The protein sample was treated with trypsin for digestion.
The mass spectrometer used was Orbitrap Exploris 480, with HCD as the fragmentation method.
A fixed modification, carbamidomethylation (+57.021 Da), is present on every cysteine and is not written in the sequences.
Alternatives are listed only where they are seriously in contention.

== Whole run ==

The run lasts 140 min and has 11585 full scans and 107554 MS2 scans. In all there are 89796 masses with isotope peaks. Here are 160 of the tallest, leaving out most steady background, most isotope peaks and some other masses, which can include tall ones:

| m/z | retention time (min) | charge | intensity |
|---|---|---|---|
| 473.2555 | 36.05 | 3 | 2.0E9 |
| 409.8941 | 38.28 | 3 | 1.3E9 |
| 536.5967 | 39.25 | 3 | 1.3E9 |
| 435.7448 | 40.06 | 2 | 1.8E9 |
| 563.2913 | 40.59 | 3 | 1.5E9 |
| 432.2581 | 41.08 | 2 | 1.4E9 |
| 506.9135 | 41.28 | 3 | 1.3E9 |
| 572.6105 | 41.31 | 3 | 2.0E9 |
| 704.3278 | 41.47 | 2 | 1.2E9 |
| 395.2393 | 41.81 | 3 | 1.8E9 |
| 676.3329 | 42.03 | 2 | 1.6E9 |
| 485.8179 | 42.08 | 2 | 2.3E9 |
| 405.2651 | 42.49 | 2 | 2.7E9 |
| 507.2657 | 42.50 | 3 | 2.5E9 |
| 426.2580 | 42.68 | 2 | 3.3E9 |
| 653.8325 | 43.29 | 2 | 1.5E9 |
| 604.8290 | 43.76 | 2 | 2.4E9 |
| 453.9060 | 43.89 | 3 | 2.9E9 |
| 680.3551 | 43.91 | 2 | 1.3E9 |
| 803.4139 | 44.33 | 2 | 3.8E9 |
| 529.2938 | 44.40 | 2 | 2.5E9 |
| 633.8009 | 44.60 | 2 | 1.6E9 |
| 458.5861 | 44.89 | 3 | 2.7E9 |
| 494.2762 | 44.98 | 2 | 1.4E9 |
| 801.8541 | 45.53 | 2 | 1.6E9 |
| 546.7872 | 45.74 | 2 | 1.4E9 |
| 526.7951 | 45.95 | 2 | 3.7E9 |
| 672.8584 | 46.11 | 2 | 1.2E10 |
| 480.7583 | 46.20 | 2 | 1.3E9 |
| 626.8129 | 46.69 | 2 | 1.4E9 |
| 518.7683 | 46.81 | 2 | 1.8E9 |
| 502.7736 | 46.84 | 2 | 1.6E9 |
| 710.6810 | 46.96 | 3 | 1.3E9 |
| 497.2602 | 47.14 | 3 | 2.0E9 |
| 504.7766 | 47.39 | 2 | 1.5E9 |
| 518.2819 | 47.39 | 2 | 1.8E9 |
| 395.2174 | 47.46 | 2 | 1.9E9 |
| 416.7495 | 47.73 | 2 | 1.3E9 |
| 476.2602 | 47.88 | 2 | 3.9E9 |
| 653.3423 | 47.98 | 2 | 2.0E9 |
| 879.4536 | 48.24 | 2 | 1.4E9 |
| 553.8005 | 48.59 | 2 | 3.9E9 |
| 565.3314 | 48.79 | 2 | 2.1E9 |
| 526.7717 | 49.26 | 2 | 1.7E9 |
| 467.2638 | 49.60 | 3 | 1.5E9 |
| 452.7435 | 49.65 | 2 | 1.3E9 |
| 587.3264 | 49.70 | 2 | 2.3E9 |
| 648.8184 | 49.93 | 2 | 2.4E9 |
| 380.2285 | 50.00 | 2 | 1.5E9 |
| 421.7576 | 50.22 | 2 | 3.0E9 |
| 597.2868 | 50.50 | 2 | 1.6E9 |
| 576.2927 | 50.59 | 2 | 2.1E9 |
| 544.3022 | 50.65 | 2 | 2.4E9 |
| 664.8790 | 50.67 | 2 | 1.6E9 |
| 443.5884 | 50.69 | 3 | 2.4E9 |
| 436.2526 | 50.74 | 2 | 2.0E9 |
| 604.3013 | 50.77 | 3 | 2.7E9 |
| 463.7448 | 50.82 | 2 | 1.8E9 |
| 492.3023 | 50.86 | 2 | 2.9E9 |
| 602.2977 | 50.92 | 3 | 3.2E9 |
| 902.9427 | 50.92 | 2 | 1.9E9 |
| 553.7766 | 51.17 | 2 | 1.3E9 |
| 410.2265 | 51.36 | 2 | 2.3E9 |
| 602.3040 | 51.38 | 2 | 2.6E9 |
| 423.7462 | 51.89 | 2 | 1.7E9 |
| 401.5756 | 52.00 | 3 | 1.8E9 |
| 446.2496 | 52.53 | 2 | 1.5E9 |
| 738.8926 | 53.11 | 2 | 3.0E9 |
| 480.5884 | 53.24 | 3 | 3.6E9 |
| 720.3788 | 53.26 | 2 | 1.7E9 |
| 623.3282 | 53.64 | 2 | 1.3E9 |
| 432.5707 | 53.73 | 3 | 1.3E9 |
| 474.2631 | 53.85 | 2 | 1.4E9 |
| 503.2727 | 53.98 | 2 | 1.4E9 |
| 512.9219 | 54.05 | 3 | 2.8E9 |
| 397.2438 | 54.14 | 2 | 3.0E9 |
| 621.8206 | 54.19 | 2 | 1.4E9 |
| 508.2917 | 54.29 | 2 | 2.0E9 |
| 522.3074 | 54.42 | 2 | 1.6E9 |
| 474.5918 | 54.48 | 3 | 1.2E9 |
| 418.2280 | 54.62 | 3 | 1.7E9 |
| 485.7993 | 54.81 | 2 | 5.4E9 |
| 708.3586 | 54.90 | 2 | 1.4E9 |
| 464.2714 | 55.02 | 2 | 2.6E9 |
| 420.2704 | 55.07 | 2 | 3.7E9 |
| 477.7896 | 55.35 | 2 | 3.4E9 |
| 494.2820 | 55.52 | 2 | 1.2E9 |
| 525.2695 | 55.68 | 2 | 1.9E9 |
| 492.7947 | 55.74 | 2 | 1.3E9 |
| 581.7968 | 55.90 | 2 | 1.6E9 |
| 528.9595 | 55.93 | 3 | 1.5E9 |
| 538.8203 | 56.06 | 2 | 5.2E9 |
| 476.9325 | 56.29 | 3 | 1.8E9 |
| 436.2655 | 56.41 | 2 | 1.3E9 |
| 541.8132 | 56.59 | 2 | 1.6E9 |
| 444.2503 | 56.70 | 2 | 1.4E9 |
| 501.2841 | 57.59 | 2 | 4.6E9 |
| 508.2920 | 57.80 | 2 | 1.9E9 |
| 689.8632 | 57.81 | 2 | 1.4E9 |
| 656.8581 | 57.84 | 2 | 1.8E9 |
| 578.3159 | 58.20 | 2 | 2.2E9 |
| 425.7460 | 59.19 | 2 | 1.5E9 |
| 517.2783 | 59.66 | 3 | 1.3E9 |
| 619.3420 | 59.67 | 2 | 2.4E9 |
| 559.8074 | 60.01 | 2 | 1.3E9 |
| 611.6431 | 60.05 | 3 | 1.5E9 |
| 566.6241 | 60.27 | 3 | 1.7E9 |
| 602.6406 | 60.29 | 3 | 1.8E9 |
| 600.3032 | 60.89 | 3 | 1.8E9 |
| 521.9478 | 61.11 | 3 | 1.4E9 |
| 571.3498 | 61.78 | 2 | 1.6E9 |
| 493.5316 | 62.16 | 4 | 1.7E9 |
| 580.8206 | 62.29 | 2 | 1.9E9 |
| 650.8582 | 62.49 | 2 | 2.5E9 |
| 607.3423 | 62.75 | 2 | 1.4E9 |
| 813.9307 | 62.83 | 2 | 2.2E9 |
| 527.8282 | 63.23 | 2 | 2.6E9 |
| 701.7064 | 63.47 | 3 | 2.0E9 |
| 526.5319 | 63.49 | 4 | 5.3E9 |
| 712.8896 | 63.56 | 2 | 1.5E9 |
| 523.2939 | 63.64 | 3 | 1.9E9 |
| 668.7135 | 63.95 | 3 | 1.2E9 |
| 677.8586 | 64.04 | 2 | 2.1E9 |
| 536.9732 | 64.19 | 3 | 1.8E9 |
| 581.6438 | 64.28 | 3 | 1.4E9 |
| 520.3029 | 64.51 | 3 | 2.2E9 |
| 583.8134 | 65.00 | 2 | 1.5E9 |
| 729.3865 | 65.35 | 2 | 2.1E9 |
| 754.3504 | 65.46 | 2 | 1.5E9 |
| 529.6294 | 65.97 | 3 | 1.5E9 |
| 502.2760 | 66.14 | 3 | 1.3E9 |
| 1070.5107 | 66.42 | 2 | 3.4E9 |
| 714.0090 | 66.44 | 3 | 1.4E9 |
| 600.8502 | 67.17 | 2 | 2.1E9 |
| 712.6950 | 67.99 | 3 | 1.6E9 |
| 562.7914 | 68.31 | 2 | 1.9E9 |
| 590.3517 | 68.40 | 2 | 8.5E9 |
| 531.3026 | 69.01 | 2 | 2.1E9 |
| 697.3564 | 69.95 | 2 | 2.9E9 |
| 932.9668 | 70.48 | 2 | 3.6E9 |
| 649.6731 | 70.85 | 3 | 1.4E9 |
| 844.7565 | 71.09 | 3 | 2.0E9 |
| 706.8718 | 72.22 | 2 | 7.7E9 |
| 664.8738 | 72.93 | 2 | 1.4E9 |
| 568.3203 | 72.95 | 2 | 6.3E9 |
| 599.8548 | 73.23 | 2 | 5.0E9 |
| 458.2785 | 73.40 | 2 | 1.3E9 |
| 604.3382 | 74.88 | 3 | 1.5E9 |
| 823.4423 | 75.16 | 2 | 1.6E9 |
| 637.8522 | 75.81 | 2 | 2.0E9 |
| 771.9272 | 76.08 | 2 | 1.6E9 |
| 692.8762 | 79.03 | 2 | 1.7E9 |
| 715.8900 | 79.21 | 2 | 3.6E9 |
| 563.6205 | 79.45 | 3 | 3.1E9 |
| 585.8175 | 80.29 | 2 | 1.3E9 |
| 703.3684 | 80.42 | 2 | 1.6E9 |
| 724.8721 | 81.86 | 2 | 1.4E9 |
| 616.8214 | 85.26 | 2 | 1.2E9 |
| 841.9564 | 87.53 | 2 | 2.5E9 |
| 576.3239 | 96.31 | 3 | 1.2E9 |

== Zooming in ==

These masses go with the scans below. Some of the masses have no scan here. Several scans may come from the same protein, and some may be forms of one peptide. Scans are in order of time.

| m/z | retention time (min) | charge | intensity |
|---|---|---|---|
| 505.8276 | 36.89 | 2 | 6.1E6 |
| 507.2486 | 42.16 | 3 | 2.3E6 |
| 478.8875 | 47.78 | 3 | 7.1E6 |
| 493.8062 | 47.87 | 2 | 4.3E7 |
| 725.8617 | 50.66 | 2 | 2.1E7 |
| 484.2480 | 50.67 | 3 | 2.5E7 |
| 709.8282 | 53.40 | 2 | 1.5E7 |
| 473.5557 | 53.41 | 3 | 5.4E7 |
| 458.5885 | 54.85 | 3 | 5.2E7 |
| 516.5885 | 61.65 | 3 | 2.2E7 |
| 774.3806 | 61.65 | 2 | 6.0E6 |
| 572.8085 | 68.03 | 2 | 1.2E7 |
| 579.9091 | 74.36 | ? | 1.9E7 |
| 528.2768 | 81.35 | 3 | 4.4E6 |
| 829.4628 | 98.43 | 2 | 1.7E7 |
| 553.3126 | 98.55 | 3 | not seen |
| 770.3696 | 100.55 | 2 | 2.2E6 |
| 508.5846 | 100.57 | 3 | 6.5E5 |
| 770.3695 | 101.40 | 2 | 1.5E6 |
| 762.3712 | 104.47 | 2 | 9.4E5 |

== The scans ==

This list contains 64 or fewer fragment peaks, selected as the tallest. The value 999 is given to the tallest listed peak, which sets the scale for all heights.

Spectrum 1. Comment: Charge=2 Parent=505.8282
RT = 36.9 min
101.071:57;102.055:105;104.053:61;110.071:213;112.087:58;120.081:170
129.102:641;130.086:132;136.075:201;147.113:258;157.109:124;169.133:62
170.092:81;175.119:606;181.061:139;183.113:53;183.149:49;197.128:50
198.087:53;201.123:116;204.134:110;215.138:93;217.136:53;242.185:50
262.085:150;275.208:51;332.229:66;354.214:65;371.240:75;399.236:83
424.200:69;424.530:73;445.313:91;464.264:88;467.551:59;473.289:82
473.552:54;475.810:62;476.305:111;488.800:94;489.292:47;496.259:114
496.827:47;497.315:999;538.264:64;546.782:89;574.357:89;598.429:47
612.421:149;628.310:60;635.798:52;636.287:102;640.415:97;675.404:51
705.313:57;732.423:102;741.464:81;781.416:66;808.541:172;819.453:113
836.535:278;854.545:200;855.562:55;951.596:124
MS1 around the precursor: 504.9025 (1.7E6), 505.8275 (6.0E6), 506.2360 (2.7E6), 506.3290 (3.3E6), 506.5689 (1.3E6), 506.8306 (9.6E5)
Possible identities:
  RIEKIPVR - 99%
Protein: Ribose 5-phosphate isomerase B (rpiB, A0A415NBY1, Bacteroides intestinalis)
Peak annotations:
497.315 → prec-NH3++
175.119 → y1
836.535 → b7
854.545 → y7
808.541 → a7
612.421 → y5
157.109 → y1-H2O
102.055 → immonium E
640.415 → b5
399.236 → b3
741.464 → y6
371.240 → y3
354.214 → y3-NH3
112.087 → immonium R-NH3
496.827 → prec-H2O++
Apparently also in the isolation window: NM(+15.99)YNGTSGTELKGK, charge 3, m/z 505.91; its peaks: y1 147.113, y2 204.134, b2 262.085, y3 332.229, y4 445.313, y5 574.357, y6 675.404, y7 732.423, y8 819.453

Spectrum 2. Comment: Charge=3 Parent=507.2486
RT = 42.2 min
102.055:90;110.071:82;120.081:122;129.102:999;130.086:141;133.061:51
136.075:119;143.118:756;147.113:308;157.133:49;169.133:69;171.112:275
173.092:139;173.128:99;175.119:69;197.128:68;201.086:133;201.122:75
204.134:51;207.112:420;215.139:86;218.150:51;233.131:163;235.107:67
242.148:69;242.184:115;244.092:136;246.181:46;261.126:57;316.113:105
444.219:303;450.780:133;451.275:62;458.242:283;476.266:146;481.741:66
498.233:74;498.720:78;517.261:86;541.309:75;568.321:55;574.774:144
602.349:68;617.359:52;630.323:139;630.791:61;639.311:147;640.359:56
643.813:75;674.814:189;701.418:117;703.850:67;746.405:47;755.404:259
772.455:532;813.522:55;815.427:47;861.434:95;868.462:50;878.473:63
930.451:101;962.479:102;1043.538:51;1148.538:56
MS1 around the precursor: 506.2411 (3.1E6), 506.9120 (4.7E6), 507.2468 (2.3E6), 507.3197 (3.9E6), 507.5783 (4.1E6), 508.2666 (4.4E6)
Possible identities: none found
Some peaks fit a peptide that may have been co-isolated: GLAEDATDEEKAAAK, charge 3, m/z 506.91; its peaks: y1 147.113, b2 171.112, y2 218.150, b3 242.148, y6 617.359, y7 746.405, y8 861.434, y9 962.479, y11 1148.538

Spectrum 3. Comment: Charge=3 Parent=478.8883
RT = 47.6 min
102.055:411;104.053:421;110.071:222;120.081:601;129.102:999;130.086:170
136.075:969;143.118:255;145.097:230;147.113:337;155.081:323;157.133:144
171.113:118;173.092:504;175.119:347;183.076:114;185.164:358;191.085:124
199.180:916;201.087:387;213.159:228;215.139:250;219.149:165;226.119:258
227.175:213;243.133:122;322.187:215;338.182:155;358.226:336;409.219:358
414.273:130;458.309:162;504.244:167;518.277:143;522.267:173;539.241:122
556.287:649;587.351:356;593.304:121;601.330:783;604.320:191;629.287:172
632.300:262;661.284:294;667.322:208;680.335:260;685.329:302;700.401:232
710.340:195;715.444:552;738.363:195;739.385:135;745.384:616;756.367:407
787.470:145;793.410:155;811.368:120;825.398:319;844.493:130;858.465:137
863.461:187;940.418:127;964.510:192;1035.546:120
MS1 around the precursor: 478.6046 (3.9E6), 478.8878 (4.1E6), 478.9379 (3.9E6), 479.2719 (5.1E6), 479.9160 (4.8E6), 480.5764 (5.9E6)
Possible identities:
  IPM(+15.99)HEMSAAEFR - 99%
Protein: Gluconate 5-dehydrogenase (DWW10_09635, A0A412YBI6, Bacteroides intestinalis)
Peak annotations:
120.081 → immonium F
104.053 → immonium M
102.055 → immonium E
175.119 → y1
661.284 → y11++
680.335 → y6
226.119 → y3++
110.071 → immonium H
322.187 → y2
522.267 → y4
629.287 → y11-CH4SO++
940.418 → y8
539.241 → y9++
593.304 → y5
811.368 → y7
Apparently also in the isolation window: LIATATYVPKNDK, charge 3, m/z 478.60; its peaks: y1 147.113, b2 227.175, y5 601.330, y6 700.401, y7 863.461, y8 964.510, y9 1035.546

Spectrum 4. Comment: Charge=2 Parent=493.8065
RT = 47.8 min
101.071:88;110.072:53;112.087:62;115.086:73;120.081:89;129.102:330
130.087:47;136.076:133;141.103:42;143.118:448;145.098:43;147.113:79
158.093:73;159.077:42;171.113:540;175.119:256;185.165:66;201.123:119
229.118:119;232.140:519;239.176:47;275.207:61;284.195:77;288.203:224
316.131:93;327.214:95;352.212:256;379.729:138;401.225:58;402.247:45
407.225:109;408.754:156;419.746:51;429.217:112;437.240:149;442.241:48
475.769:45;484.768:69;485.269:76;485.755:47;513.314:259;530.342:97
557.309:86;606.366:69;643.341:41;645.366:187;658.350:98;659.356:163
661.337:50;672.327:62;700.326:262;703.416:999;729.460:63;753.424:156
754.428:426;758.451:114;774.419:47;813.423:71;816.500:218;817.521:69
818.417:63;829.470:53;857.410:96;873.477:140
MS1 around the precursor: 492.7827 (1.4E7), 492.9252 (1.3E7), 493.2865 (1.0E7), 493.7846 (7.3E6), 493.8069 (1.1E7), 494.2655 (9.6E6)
Possible identities:
  AVIPSMIKK - 99%
Protein: Gluconate 5-dehydrogenase (DWW10_09635, A0A412YBI6, Bacteroides intestinalis)
Peak annotations:
703.416 → y6
171.113 → b2
143.118 → a2
129.102 → y1-H2O
352.212 → y6++
816.500 → y7
408.754 → y7++
429.217 → int(IPSM)
316.131 → int(PSM)
557.309 → int(PSMIK)
147.113 → y1
284.195 → b3
606.366 → y5
275.207 → y2
130.087 → y1-NH3
Apparently also in the isolation window: IDLDKLNR, charge 2, m/z 493.79; its peaks: y1 175.119, b2 229.118, y3 402.247, y4 530.342, y5 645.366, y6 758.451, y7 873.477

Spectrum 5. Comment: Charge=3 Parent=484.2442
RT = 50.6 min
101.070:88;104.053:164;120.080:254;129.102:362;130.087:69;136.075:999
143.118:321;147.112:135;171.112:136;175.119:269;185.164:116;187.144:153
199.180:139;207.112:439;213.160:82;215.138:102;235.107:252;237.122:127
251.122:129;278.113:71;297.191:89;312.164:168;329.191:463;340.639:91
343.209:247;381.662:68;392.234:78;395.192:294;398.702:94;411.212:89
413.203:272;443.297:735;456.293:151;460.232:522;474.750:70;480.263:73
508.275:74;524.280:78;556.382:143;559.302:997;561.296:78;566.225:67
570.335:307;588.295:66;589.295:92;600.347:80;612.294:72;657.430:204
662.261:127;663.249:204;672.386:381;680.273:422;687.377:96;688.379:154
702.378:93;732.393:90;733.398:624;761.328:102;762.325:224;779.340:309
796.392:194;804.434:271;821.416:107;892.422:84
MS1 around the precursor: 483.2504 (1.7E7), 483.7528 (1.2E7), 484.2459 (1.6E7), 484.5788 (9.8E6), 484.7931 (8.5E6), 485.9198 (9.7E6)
Possible identities:
  QHNDANVLVMPGR - 99%
Protein: Ribose 5-phosphate isomerase B (rpiB, A0A415NBY1, Bacteroides intestinalis)
Peak annotations:
559.302 → y5
460.232 → y4
329.191 → y3
680.273 → b6
672.386 → y6
779.340 → b7
175.119 → y1
663.249 → b6-NH3
312.164 → y3-NH3
104.053 → immonium M
662.261 → b6-H2O
761.328 → b7-H2O
340.639 → b6++
101.070 → a1
892.422 → b8
381.662 → b7-NH3++
566.225 → b5

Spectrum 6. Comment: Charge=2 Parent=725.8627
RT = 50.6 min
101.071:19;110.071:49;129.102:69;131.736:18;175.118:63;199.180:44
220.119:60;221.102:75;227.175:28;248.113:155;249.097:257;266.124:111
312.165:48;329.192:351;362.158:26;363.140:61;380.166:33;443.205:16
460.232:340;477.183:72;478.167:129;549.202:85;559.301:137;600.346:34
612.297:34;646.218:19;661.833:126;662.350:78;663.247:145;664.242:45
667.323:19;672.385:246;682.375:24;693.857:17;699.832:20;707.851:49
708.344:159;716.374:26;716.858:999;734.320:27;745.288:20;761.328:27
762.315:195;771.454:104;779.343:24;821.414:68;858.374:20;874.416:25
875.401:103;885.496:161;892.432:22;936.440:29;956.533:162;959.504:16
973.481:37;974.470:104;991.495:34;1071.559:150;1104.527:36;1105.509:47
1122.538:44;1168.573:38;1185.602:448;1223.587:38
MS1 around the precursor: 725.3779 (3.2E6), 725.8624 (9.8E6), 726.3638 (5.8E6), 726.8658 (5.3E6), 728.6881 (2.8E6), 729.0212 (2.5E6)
Same neutral mass as scan 5, at another charge and at about the same time. Recurring here: that scan's b7, b8, y1, y3, y4, y5 and y6.
Possible identities:
  QHNDANVLVMPGR - 99%
Protein: Ribose 5-phosphate isomerase B (rpiB, A0A415NBY1, Bacteroides intestinalis)
Peak annotations:
716.858 → prec-H2O++
1185.602 → y11
329.192 → y3
460.232 → y4
249.097 → b2-NH3
672.385 → y6
762.315 → b7-NH3
956.533 → y9
885.496 → y8
248.113 → b2-H2O
1071.559 → y10
663.247 → b6-NH3
559.301 → y5
478.167 → b4-NH3
661.833 → y12++
266.124 → b2
974.470 → b9-NH3
771.454 → y7
875.401 → b8-NH3
549.202 → b5-NH3
477.183 → b4-H2O
175.118 → y1
363.140 → b3-NH3
110.071 → immonium H
312.165 → y3-NH3
1105.509 → b10-NH3
1122.538 → b10
1168.573 → y11-NH3
973.481 → b9-H2O
1104.527 → b10-H2O
991.495 → b9
380.166 → b3
761.328 → b7-H2O
362.158 → b3-H2O
874.416 → b8-H2O
779.343 → b7
892.432 → b8
101.071 → a1
443.205 → y4-NH3

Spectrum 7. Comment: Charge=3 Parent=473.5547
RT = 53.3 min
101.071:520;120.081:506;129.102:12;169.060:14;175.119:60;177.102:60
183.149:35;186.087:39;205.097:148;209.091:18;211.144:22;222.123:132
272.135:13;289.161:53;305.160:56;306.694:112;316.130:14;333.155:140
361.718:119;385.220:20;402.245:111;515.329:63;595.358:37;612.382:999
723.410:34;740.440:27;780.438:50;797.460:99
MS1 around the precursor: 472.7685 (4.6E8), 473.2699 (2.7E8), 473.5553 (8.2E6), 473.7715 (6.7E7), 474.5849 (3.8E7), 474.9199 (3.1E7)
Possible identities:
  GAGEESEEDLLNR - 85%
Peak annotations:
101.071 → a2
402.245 → y3
515.329 → y4
175.119 → y1
289.161 → y2
186.087 → b3
385.220 → y3-NH3
272.135 → y2-NH3

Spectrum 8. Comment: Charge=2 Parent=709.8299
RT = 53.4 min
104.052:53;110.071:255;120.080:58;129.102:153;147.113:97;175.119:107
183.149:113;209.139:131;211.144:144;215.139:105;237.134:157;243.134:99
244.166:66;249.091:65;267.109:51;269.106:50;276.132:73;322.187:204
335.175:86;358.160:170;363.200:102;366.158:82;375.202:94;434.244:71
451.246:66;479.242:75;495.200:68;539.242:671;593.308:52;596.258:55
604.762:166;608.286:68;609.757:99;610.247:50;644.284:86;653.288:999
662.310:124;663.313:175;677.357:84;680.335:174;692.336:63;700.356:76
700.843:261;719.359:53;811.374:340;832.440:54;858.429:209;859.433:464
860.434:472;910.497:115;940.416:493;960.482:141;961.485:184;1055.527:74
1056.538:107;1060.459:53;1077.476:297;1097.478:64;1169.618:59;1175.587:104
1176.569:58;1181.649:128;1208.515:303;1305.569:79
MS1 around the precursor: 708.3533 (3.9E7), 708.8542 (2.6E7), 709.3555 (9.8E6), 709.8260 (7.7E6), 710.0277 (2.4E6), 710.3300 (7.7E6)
Relative to scan 3, this peptide measures about 16.00 Da lighter. The peaks in common include scan 3's y1, y2, y5, y6, y7, y8 and y9++. Moved by the same mass, divided by the ion's charge: scan 3's y11++ to 653.288.
Possible identities:
  IPMHEMSAAEFR - 99%
Protein: Gluconate 5-dehydrogenase (DWW10_09635, A0A412YBI6, Bacteroides intestinalis)
Peak annotations:
653.288 → y11++
539.242 → y9++
940.416 → y8
811.374 → y7
1208.515 → y10
1077.476 → y9
110.071 → immonium H
322.187 → y2
663.313 → y6-NH3
680.335 → y6
604.762 → y10++
211.144 → b2
183.149 → a2
175.119 → y1
644.284 → y11-H2O++
366.158 → int(PMH)
1305.569 → y11
479.242 → b4
608.286 → b5
495.200 → int(PMHE)
451.246 → a4
1097.478 → b10
120.080 → immonium F
1060.459 → y9-NH3
104.052 → immonium M
593.308 → y5
267.109 → int(HE)
269.106 → int(MH)

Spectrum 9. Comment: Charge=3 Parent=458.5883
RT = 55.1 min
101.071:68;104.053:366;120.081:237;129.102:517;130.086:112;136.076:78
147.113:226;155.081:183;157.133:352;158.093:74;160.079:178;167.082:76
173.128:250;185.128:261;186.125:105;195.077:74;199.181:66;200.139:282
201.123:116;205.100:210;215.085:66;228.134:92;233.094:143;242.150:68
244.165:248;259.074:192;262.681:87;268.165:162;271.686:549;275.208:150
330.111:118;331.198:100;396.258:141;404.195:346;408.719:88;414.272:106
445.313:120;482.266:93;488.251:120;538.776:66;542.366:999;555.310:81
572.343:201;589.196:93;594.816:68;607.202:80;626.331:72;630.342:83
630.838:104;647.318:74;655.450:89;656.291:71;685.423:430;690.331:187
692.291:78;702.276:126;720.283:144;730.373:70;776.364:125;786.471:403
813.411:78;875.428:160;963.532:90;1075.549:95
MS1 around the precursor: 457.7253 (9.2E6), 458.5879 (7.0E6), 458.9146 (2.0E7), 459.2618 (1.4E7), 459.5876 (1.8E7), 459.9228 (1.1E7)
Possible identities: unassigned
Some peaks fit a peptide that may have been co-isolated: IALSIVEKDPCK, charge 3, m/z 458.25; its peaks: y1 147.113, b2 185.128, y3 404.195, y5 647.318, y6 776.364, y7 875.428, y9 1075.549

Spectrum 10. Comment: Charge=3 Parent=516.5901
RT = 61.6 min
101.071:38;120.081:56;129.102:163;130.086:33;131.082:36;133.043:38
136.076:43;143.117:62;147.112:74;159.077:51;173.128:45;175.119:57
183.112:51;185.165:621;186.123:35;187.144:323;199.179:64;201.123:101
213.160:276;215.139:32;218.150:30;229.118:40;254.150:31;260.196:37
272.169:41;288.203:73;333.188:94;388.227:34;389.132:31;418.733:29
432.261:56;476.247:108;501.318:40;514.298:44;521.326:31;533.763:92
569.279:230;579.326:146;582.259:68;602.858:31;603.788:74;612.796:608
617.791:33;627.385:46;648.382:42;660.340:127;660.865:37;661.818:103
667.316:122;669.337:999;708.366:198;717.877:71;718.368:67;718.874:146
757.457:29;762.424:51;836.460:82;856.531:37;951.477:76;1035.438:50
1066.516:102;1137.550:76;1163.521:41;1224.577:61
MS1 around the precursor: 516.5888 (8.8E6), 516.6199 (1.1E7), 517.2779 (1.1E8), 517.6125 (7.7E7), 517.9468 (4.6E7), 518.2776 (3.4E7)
Possible identities:
  TIGICSDHAGFELK - 90%
Protein: Ribose 5-phosphate isomerase B (rpiB, A0A415NBY1, Bacteroides intestinalis)
Peak annotations:
187.144 → a2
129.102 → y1-H2O
667.316 → y12++
147.112 → y1
582.259 → y10++
120.081 → immonium F
1163.521 → y10
133.043 → immonium C(cam)
260.196 → y2
130.086 → y1-NH3
215.139 → b2
254.150 → b3-H2O
Apparently also in the isolation window: LVLSADDKEFVGTR, charge 3, m/z 517.28; its peaks: y1 175.119, b2 213.160, y3 333.188, y5 579.326, y6 708.366, y7 836.460, y9 1066.516, y10 1137.550, y11 1224.577

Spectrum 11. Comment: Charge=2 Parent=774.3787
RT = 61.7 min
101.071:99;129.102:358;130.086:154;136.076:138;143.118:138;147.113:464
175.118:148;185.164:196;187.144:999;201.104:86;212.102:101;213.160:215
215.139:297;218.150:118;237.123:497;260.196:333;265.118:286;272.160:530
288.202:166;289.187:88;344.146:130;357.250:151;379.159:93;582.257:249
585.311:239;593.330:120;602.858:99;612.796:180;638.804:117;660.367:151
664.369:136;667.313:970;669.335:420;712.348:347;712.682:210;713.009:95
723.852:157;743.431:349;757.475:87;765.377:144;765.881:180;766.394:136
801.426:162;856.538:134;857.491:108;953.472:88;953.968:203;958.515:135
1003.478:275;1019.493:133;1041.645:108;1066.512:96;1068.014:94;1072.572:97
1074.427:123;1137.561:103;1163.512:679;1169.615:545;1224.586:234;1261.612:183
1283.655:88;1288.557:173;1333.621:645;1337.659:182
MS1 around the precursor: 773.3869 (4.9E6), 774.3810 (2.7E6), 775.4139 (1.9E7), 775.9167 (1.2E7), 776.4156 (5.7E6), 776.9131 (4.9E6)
Same neutral mass as scan 10, in a different charge state and at about the same time. The peaks in common include scan 10's b2, y1, y2, y10, y10++ and y12++.
Possible identities:
  TIGICSDHAGFELK - 99%
Protein: Ribose 5-phosphate isomerase B (rpiB, A0A415NBY1, Bacteroides intestinalis)
Peak annotations:
187.144 → a2
667.313 → y12++
1163.512 → y10
1333.621 → y12
272.160 → b3
147.113 → y1
129.102 → y1-H2O
260.196 → y2
215.139 → b2
1003.478 → y9
582.257 → y10++
765.881 → prec-H2O++ isotope
1288.557 → b12
801.426 → y7
723.852 → y13++
130.086 → y1-NH3
765.377 → prec-H2O++
664.369 → y6
593.330 → y5
638.804 → y11++

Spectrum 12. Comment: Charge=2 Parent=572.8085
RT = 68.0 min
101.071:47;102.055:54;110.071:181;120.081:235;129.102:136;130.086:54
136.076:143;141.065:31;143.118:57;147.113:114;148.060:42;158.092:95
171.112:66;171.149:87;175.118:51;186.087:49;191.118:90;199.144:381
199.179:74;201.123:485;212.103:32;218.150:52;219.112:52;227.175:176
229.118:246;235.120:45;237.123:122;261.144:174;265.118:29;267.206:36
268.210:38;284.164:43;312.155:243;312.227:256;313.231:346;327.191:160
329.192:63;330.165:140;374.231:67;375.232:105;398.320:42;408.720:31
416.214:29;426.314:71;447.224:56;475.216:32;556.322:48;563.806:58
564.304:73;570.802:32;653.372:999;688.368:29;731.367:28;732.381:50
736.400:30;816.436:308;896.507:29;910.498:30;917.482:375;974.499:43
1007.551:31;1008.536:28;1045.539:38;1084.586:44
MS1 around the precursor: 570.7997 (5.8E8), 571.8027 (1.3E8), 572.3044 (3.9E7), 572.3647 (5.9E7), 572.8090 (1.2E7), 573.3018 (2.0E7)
Possible identities:
  HPFDAFIVAK - 90%
Protein: Gluconate 5-dehydrogenase (DWW10_09635, A0A412YBI6, Bacteroides intestinalis)
Peak annotations:
201.123 → y2-NH3
120.081 → immonium F
110.071 → immonium H
129.102 → y1-H2O
147.113 → y1
564.304 → prec-NH3++
563.806 → prec-H2O++
130.086 → y1-NH3
218.150 → y2
235.120 → b2
1007.551 → y9
910.498 → y8
Apparently also in the isolation window: DLTYPNIGPR, charge 2, m/z 573.30; its peaks: y1 175.118, b2 229.118, y3 329.192, b3 330.165, y5 556.322, y6 653.372, y7 816.436, y8 917.482

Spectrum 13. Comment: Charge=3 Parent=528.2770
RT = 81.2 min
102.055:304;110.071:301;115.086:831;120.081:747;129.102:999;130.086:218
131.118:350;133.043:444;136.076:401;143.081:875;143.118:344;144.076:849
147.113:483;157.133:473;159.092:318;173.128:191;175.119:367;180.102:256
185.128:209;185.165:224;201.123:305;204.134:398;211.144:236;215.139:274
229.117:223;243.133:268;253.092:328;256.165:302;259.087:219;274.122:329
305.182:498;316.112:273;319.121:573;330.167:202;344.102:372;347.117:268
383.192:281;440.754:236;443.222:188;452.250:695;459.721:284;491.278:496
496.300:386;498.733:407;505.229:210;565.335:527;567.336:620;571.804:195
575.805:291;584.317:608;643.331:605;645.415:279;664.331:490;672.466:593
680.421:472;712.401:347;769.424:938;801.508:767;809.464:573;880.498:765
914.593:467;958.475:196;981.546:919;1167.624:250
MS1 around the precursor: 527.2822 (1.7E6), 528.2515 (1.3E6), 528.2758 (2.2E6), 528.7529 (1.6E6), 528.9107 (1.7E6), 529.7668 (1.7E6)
Possible identities:
  AALCWTAEIAHLAR - 99%
Protein: Ribose 5-phosphate isomerase B (rpiB, A0A415NBY1, Bacteroides intestinalis)
Peak annotations:
981.546 → y9
143.081 → b2
115.086 → a2
880.498 → y8
567.336 → y5
584.317 → y10++
809.464 → y7
491.278 → y9++
664.331 → y11++
680.421 → y6
133.043 → immonium C(cam)
496.300 → y4
175.119 → y1
159.092 → immonium W
102.055 → immonium E
256.165 → b3
110.071 → immonium H
575.805 → y10-NH3++
1167.624 → y10
440.754 → y8++
443.222 → y11+++

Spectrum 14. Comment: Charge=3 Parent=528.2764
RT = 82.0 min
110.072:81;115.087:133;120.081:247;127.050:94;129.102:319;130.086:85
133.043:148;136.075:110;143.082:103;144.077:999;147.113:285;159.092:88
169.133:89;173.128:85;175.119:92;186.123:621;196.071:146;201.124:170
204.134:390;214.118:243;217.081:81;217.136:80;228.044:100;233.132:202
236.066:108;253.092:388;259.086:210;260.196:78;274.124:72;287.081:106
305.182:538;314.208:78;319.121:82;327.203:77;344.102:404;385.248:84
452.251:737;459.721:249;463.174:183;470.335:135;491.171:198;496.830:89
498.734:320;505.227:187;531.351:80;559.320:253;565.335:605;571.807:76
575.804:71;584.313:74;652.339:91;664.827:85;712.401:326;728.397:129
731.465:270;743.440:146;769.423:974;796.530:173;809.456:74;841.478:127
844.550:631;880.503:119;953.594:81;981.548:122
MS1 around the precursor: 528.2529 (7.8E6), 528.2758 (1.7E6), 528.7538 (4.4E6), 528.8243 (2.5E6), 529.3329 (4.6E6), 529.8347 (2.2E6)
The same precursor as scan 13. Recurring here: scan 13's b2, y1, y7, y8, y9 and y10++.
Possible identities:
  AALCWTAEIAHLAR - 90%
Protein: Ribose 5-phosphate isomerase B (rpiB, A0A415NBY1, Bacteroides intestinalis)
Peak annotations:
133.043 → immonium C(cam)
115.087 → a2
981.548 → y9
880.503 → y8
143.082 → b2
175.119 → y1
159.092 → immonium W
110.072 → immonium H
584.313 → y10++
809.456 → y7
575.804 → y10-NH3++

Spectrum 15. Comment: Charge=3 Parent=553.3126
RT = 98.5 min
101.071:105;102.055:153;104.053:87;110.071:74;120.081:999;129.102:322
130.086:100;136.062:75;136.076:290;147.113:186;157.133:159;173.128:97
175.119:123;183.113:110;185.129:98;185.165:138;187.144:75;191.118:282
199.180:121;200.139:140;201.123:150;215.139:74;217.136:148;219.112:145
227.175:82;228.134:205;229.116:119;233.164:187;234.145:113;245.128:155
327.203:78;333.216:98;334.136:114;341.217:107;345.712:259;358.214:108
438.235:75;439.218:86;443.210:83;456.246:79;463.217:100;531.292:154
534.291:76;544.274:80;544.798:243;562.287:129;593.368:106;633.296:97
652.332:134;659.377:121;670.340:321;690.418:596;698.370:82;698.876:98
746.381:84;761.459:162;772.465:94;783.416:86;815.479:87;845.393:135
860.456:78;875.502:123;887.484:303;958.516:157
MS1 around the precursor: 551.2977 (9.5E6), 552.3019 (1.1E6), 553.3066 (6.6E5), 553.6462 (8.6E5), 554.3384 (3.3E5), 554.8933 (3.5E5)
Possible identities:
  QVIDVDLNAPFIVSK - 99%
Protein: Gluconate 5-dehydrogenase (DWW10_09635, A0A412YBI6, Bacteroides intestinalis)
Peak annotations:
120.081 → immonium F
690.418 → y6
129.102 → y1-H2O
670.340 → b6
345.712 → y6++
228.134 → b2
147.113 → y1
761.459 → y7
245.128 → int(PF)
200.139 → a2
652.332 → b6-H2O
875.502 → y8
234.145 → y2
358.214 → int(PFI)
341.217 → b3
593.368 → y5
101.071 → a1
130.086 → y1-NH3
333.216 → y3
439.218 → b4-NH3
783.416 → b7
443.210 → int(IDVD)
456.246 → b4
438.235 → b4-H2O
215.139 → y4-NH3++

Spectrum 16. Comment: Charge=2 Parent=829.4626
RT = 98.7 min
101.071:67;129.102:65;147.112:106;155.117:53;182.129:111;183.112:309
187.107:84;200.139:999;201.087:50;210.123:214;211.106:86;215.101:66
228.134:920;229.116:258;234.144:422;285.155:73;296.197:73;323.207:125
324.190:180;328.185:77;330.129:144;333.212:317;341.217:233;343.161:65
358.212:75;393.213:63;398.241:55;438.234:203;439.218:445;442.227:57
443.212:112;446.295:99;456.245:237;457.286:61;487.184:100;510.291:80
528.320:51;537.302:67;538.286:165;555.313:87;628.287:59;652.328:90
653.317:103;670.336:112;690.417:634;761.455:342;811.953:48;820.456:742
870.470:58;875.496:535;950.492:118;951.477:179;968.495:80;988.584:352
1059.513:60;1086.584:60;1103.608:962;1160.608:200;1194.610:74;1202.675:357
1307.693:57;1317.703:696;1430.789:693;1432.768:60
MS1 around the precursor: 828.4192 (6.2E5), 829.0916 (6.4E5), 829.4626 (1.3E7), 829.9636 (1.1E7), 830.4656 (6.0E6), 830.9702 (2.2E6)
Same neutral mass as scan 15, at another charge and at about the same time. The peaks in common include that scan's b4, b6, y1, y2, y3, y6, y7 and y8.
Possible identities:
  QVIDVDLNAPFIVSK - 99%
Protein: Gluconate 5-dehydrogenase (DWW10_09635, A0A412YBI6, Bacteroides intestinalis)
Peak annotations:
200.139 → a2
1103.608 → y10
228.134 → b2
820.456 → prec-H2O++
1317.703 → y12
1430.789 → y13
690.417 → y6
875.496 → y8
439.218 → b4-NH3
234.144 → y2
1202.675 → y11
988.584 → y9
761.455 → y7
333.212 → y3
229.116 → int(ID)
456.245 → b4
341.217 → b3
210.123 → b2-H2O
438.234 → b4-H2O
324.190 → b3-NH3
951.477 → b9-NH3
538.286 → b5-NH3
330.129 → int(DVD)
323.207 → b3-H2O
950.492 → b9-H2O
670.336 → b6
443.212 → int(IDVD)
147.112 → y1
653.317 → b6-NH3
446.295 → y4
652.328 → b6-H2O
555.313 → b5
211.106 → b2-NH3
187.107 → int(VS)
968.495 → b9
328.185 → int(VID)
358.212 → int(PFI)
1194.610 → b11-H2O
101.071 → a1
537.302 → b5-H2O
215.101 → int(DV)
129.102 → y1-H2O
343.161 → int(DLN)
1086.584 → y10-NH3
1307.693 → b12-H2O
442.227 → int(VDLN)

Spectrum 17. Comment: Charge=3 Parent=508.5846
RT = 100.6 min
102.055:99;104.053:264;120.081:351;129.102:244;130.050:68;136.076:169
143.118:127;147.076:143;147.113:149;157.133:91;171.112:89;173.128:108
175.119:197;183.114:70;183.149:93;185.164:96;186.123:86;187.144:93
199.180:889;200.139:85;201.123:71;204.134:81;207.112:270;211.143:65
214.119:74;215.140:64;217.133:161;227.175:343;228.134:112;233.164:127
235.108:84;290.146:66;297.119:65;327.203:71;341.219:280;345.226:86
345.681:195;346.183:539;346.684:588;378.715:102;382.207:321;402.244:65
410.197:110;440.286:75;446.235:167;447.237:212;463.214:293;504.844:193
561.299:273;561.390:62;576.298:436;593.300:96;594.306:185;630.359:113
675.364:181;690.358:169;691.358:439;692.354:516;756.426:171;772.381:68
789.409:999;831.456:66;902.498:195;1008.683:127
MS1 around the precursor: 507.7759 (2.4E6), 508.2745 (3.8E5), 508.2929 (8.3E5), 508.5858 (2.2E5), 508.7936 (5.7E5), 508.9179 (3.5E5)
Possible identities:
  IINICSMMSELGR - 90%
Protein: Gluconate 5-dehydrogenase (DWW10_09635, A0A412YBI6, Bacteroides intestinalis)
Peak annotations:
199.180 → a2
227.175 → b2
341.219 → b3
561.299 → y5
104.053 → immonium M
175.119 → y1
102.055 → immonium E
345.226 → y3
Apparently also in the isolation window: IINVLGSDGK, charge 2, m/z 508.29; its peaks: y1 147.113, y2 204.134, b4 440.286, y5 463.214, y6 576.298, y7 675.364, y8 789.409, y9 902.498

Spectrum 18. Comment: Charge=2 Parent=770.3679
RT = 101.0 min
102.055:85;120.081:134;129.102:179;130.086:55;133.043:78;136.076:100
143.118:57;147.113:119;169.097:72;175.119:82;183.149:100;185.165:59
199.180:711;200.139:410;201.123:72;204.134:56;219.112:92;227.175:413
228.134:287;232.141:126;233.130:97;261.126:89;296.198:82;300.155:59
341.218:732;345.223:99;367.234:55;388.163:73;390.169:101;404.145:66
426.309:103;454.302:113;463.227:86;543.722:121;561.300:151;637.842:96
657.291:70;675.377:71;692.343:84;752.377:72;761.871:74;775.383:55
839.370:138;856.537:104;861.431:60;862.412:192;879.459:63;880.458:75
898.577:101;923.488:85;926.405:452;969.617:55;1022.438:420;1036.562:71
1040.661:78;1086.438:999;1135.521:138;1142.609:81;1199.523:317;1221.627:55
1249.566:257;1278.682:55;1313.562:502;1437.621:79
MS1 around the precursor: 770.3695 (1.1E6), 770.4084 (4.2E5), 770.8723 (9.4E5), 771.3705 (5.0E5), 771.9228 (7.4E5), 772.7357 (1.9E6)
Compared with scan 17, this peptide measures about 15.99 Da heavier. Shared peaks include that scan's b2, b3, y1, y3 and y5.
Possible identities:
  IINICSM(+15.99)MSELGR - 85%
  IINICSMM(+15.99)SELGR - 10%
These differ only in where the modification sits.
Protein: Gluconate 5-dehydrogenase (DWW10_09635, A0A412YBI6, Bacteroides intestinalis)
Peak annotations, assuming the first:
1086.438 → y9
341.218 → b3
199.180 → a2
1313.562 → y11
926.405 → y8
1022.438 → y9-CH4SO
227.175 → b2
200.139 → int(IN-CO)
1199.523 → y10
228.134 → int(IN)
1249.566 → y11-CH4SO
862.412 → y8-CH4SO
561.300 → y5
839.370 → y7
1135.521 → y10-CH4SO
232.141 → y2
543.722 → y9++
454.302 → b4
426.309 → a4
345.223 → y3
102.055 → immonium E
692.343 → y6
175.119 → y1
133.043 → immonium C(cam)
388.163 → int(NIC)
657.291 → y11++
300.155 → int(ELG)

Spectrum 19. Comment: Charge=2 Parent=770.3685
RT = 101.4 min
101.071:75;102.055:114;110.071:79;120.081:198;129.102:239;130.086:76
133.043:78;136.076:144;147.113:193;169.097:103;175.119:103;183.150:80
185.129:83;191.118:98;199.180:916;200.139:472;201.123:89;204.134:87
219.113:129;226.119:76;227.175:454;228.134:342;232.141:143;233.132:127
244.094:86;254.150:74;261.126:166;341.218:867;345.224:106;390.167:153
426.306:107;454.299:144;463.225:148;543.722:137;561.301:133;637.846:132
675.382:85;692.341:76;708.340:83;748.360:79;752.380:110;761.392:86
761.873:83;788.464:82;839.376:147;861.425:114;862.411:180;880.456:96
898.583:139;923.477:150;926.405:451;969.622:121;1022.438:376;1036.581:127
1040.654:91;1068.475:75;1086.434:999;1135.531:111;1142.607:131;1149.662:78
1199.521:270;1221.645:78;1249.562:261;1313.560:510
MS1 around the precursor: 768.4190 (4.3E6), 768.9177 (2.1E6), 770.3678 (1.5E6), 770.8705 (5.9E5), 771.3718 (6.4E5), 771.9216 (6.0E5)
The same precursor as scan 18 and at about the same time. Recurring here: that scan's y5, y6, y7, y8, y9, y9++, y10 and y11.
Possible identities:
  IINICSM(+15.99)MSELGR - 55%
  IINICSMM(+15.99)SELGR - 40%
These differ only in where the modification sits.
Protein: Gluconate 5-dehydrogenase (DWW10_09635, A0A412YBI6, Bacteroides intestinalis)
Peak annotations, assuming the first:
1086.434 → y9
199.180 → a2
341.218 → b3
1313.560 → y11
200.139 → int(IN-CO)
227.175 → b2
926.405 → y8
1022.438 → y9-CH4SO
228.134 → int(IN)
1199.521 → y10
1249.562 → y11-CH4SO
862.411 → y8-CH4SO
839.376 → y7
454.299 → b4
232.141 → y2
543.722 → y9++
561.301 → y5
102.055 → immonium E
426.306 → a4
345.224 → y3
175.119 → y1
133.043 → immonium C(cam)
692.341 → y6

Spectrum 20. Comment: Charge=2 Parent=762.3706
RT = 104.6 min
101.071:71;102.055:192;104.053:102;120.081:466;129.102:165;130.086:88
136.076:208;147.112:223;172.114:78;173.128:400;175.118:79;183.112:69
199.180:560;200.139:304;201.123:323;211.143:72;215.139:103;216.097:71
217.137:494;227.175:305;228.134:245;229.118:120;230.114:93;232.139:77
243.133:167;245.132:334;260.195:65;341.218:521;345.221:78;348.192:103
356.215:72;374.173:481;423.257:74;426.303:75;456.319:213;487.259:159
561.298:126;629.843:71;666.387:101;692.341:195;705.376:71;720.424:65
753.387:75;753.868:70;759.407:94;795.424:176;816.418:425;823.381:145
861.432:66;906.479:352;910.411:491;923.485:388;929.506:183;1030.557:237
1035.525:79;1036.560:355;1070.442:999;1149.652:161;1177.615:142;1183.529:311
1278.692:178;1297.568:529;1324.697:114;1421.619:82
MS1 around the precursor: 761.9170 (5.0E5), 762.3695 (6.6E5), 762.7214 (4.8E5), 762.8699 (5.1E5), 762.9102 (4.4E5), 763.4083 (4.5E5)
Same neutral mass as scan 17, in a different charge state, but 4 min later. Shared peaks include that scan's b2, b3, y1, y3 and y5.
Possible identities:
  IINICSMMSELGR - 99%
Protein: Gluconate 5-dehydrogenase (DWW10_09635, A0A412YBI6, Bacteroides intestinalis)
Peak annotations:
1070.442 → y9
199.180 → a2
1297.568 → y11
341.218 → b3
910.411 → y8
1183.529 → y10
227.175 → b2
692.341 → y6
102.055 → immonium E
823.381 → y7
561.298 → y5
104.053 → immonium M
175.118 → y1
345.221 → y3
232.139 → y2
Apparently also in the isolation window: MLELIQETAAYLK, charge 2, m/z 761.91; its peaks: y1 147.112, b2 245.132, y2 260.195, b3 374.173, y3 423.257, b4 487.259, y7 795.424, y8 923.485, y9 1036.560, y10 1149.652, y11 1278.692

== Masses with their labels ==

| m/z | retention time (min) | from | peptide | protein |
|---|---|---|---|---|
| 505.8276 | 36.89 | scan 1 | RIEKIPVR | rpiB |
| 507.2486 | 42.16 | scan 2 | not assigned | - |
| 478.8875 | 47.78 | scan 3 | IPM(+15.99)HEMSAAEFR | Gluconate 5-dehydrogenase (A0A412YBI6) |
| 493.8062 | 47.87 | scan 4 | AVIPSMIKK | Gluconate 5-dehydrogenase (A0A412YBI6) |
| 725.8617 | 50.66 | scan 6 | QHNDANVLVMPGR | rpiB |
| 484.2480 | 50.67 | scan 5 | QHNDANVLVMPGR | rpiB |
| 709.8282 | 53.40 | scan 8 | IPMHEMSAAEFR | Gluconate 5-dehydrogenase (A0A412YBI6) |
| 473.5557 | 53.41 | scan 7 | GAGEESEEDLLNR | - |
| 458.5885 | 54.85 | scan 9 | not assigned | - |
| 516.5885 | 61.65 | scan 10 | TIGICSDHAGFELK | rpiB |
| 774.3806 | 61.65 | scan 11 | TIGICSDHAGFELK | rpiB |
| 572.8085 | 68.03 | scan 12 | HPFDAFIVAK | Gluconate 5-dehydrogenase (A0A412YBI6) |
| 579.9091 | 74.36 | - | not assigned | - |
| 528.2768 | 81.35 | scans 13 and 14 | AALCWTAEIAHLAR | rpiB |
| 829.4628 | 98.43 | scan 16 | QVIDVDLNAPFIVSK | Gluconate 5-dehydrogenase (A0A412YBI6) |
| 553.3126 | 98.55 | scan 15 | QVIDVDLNAPFIVSK | Gluconate 5-dehydrogenase (A0A412YBI6) |
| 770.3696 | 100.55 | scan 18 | IINICSM(+15.99)MSELGR (site uncertain) | Gluconate 5-dehydrogenase (A0A412YBI6) |
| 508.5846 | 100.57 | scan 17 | IINICSMMSELGR | Gluconate 5-dehydrogenase (A0A412YBI6) |
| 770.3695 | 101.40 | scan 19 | IINICSM(+15.99)MSELGR (site uncertain) | Gluconate 5-dehydrogenase (A0A412YBI6) |
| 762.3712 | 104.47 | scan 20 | IINICSMMSELGR | Gluconate 5-dehydrogenase (A0A412YBI6) |

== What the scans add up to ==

- Scans 1, 5, 6, 10, 11, 13 and 14: 4 peptides of Ribose 5-phosphate isomerase B (rpiB, A0A415NBY1, Bacteroides intestinalis). These scans cover residues 3-16, 84-110 and 137-144 of its 144 residues.
- Scans 3, 4, 8, 12, 15, 16, 17, 18, 19 and 20: 5 peptides of Gluconate 5-dehydrogenase (DWW10_09635, A0A412YBI6, Bacteroides intestinalis). These scans cover residues 99-134, 139-151 and 208-217 of its 264 residues.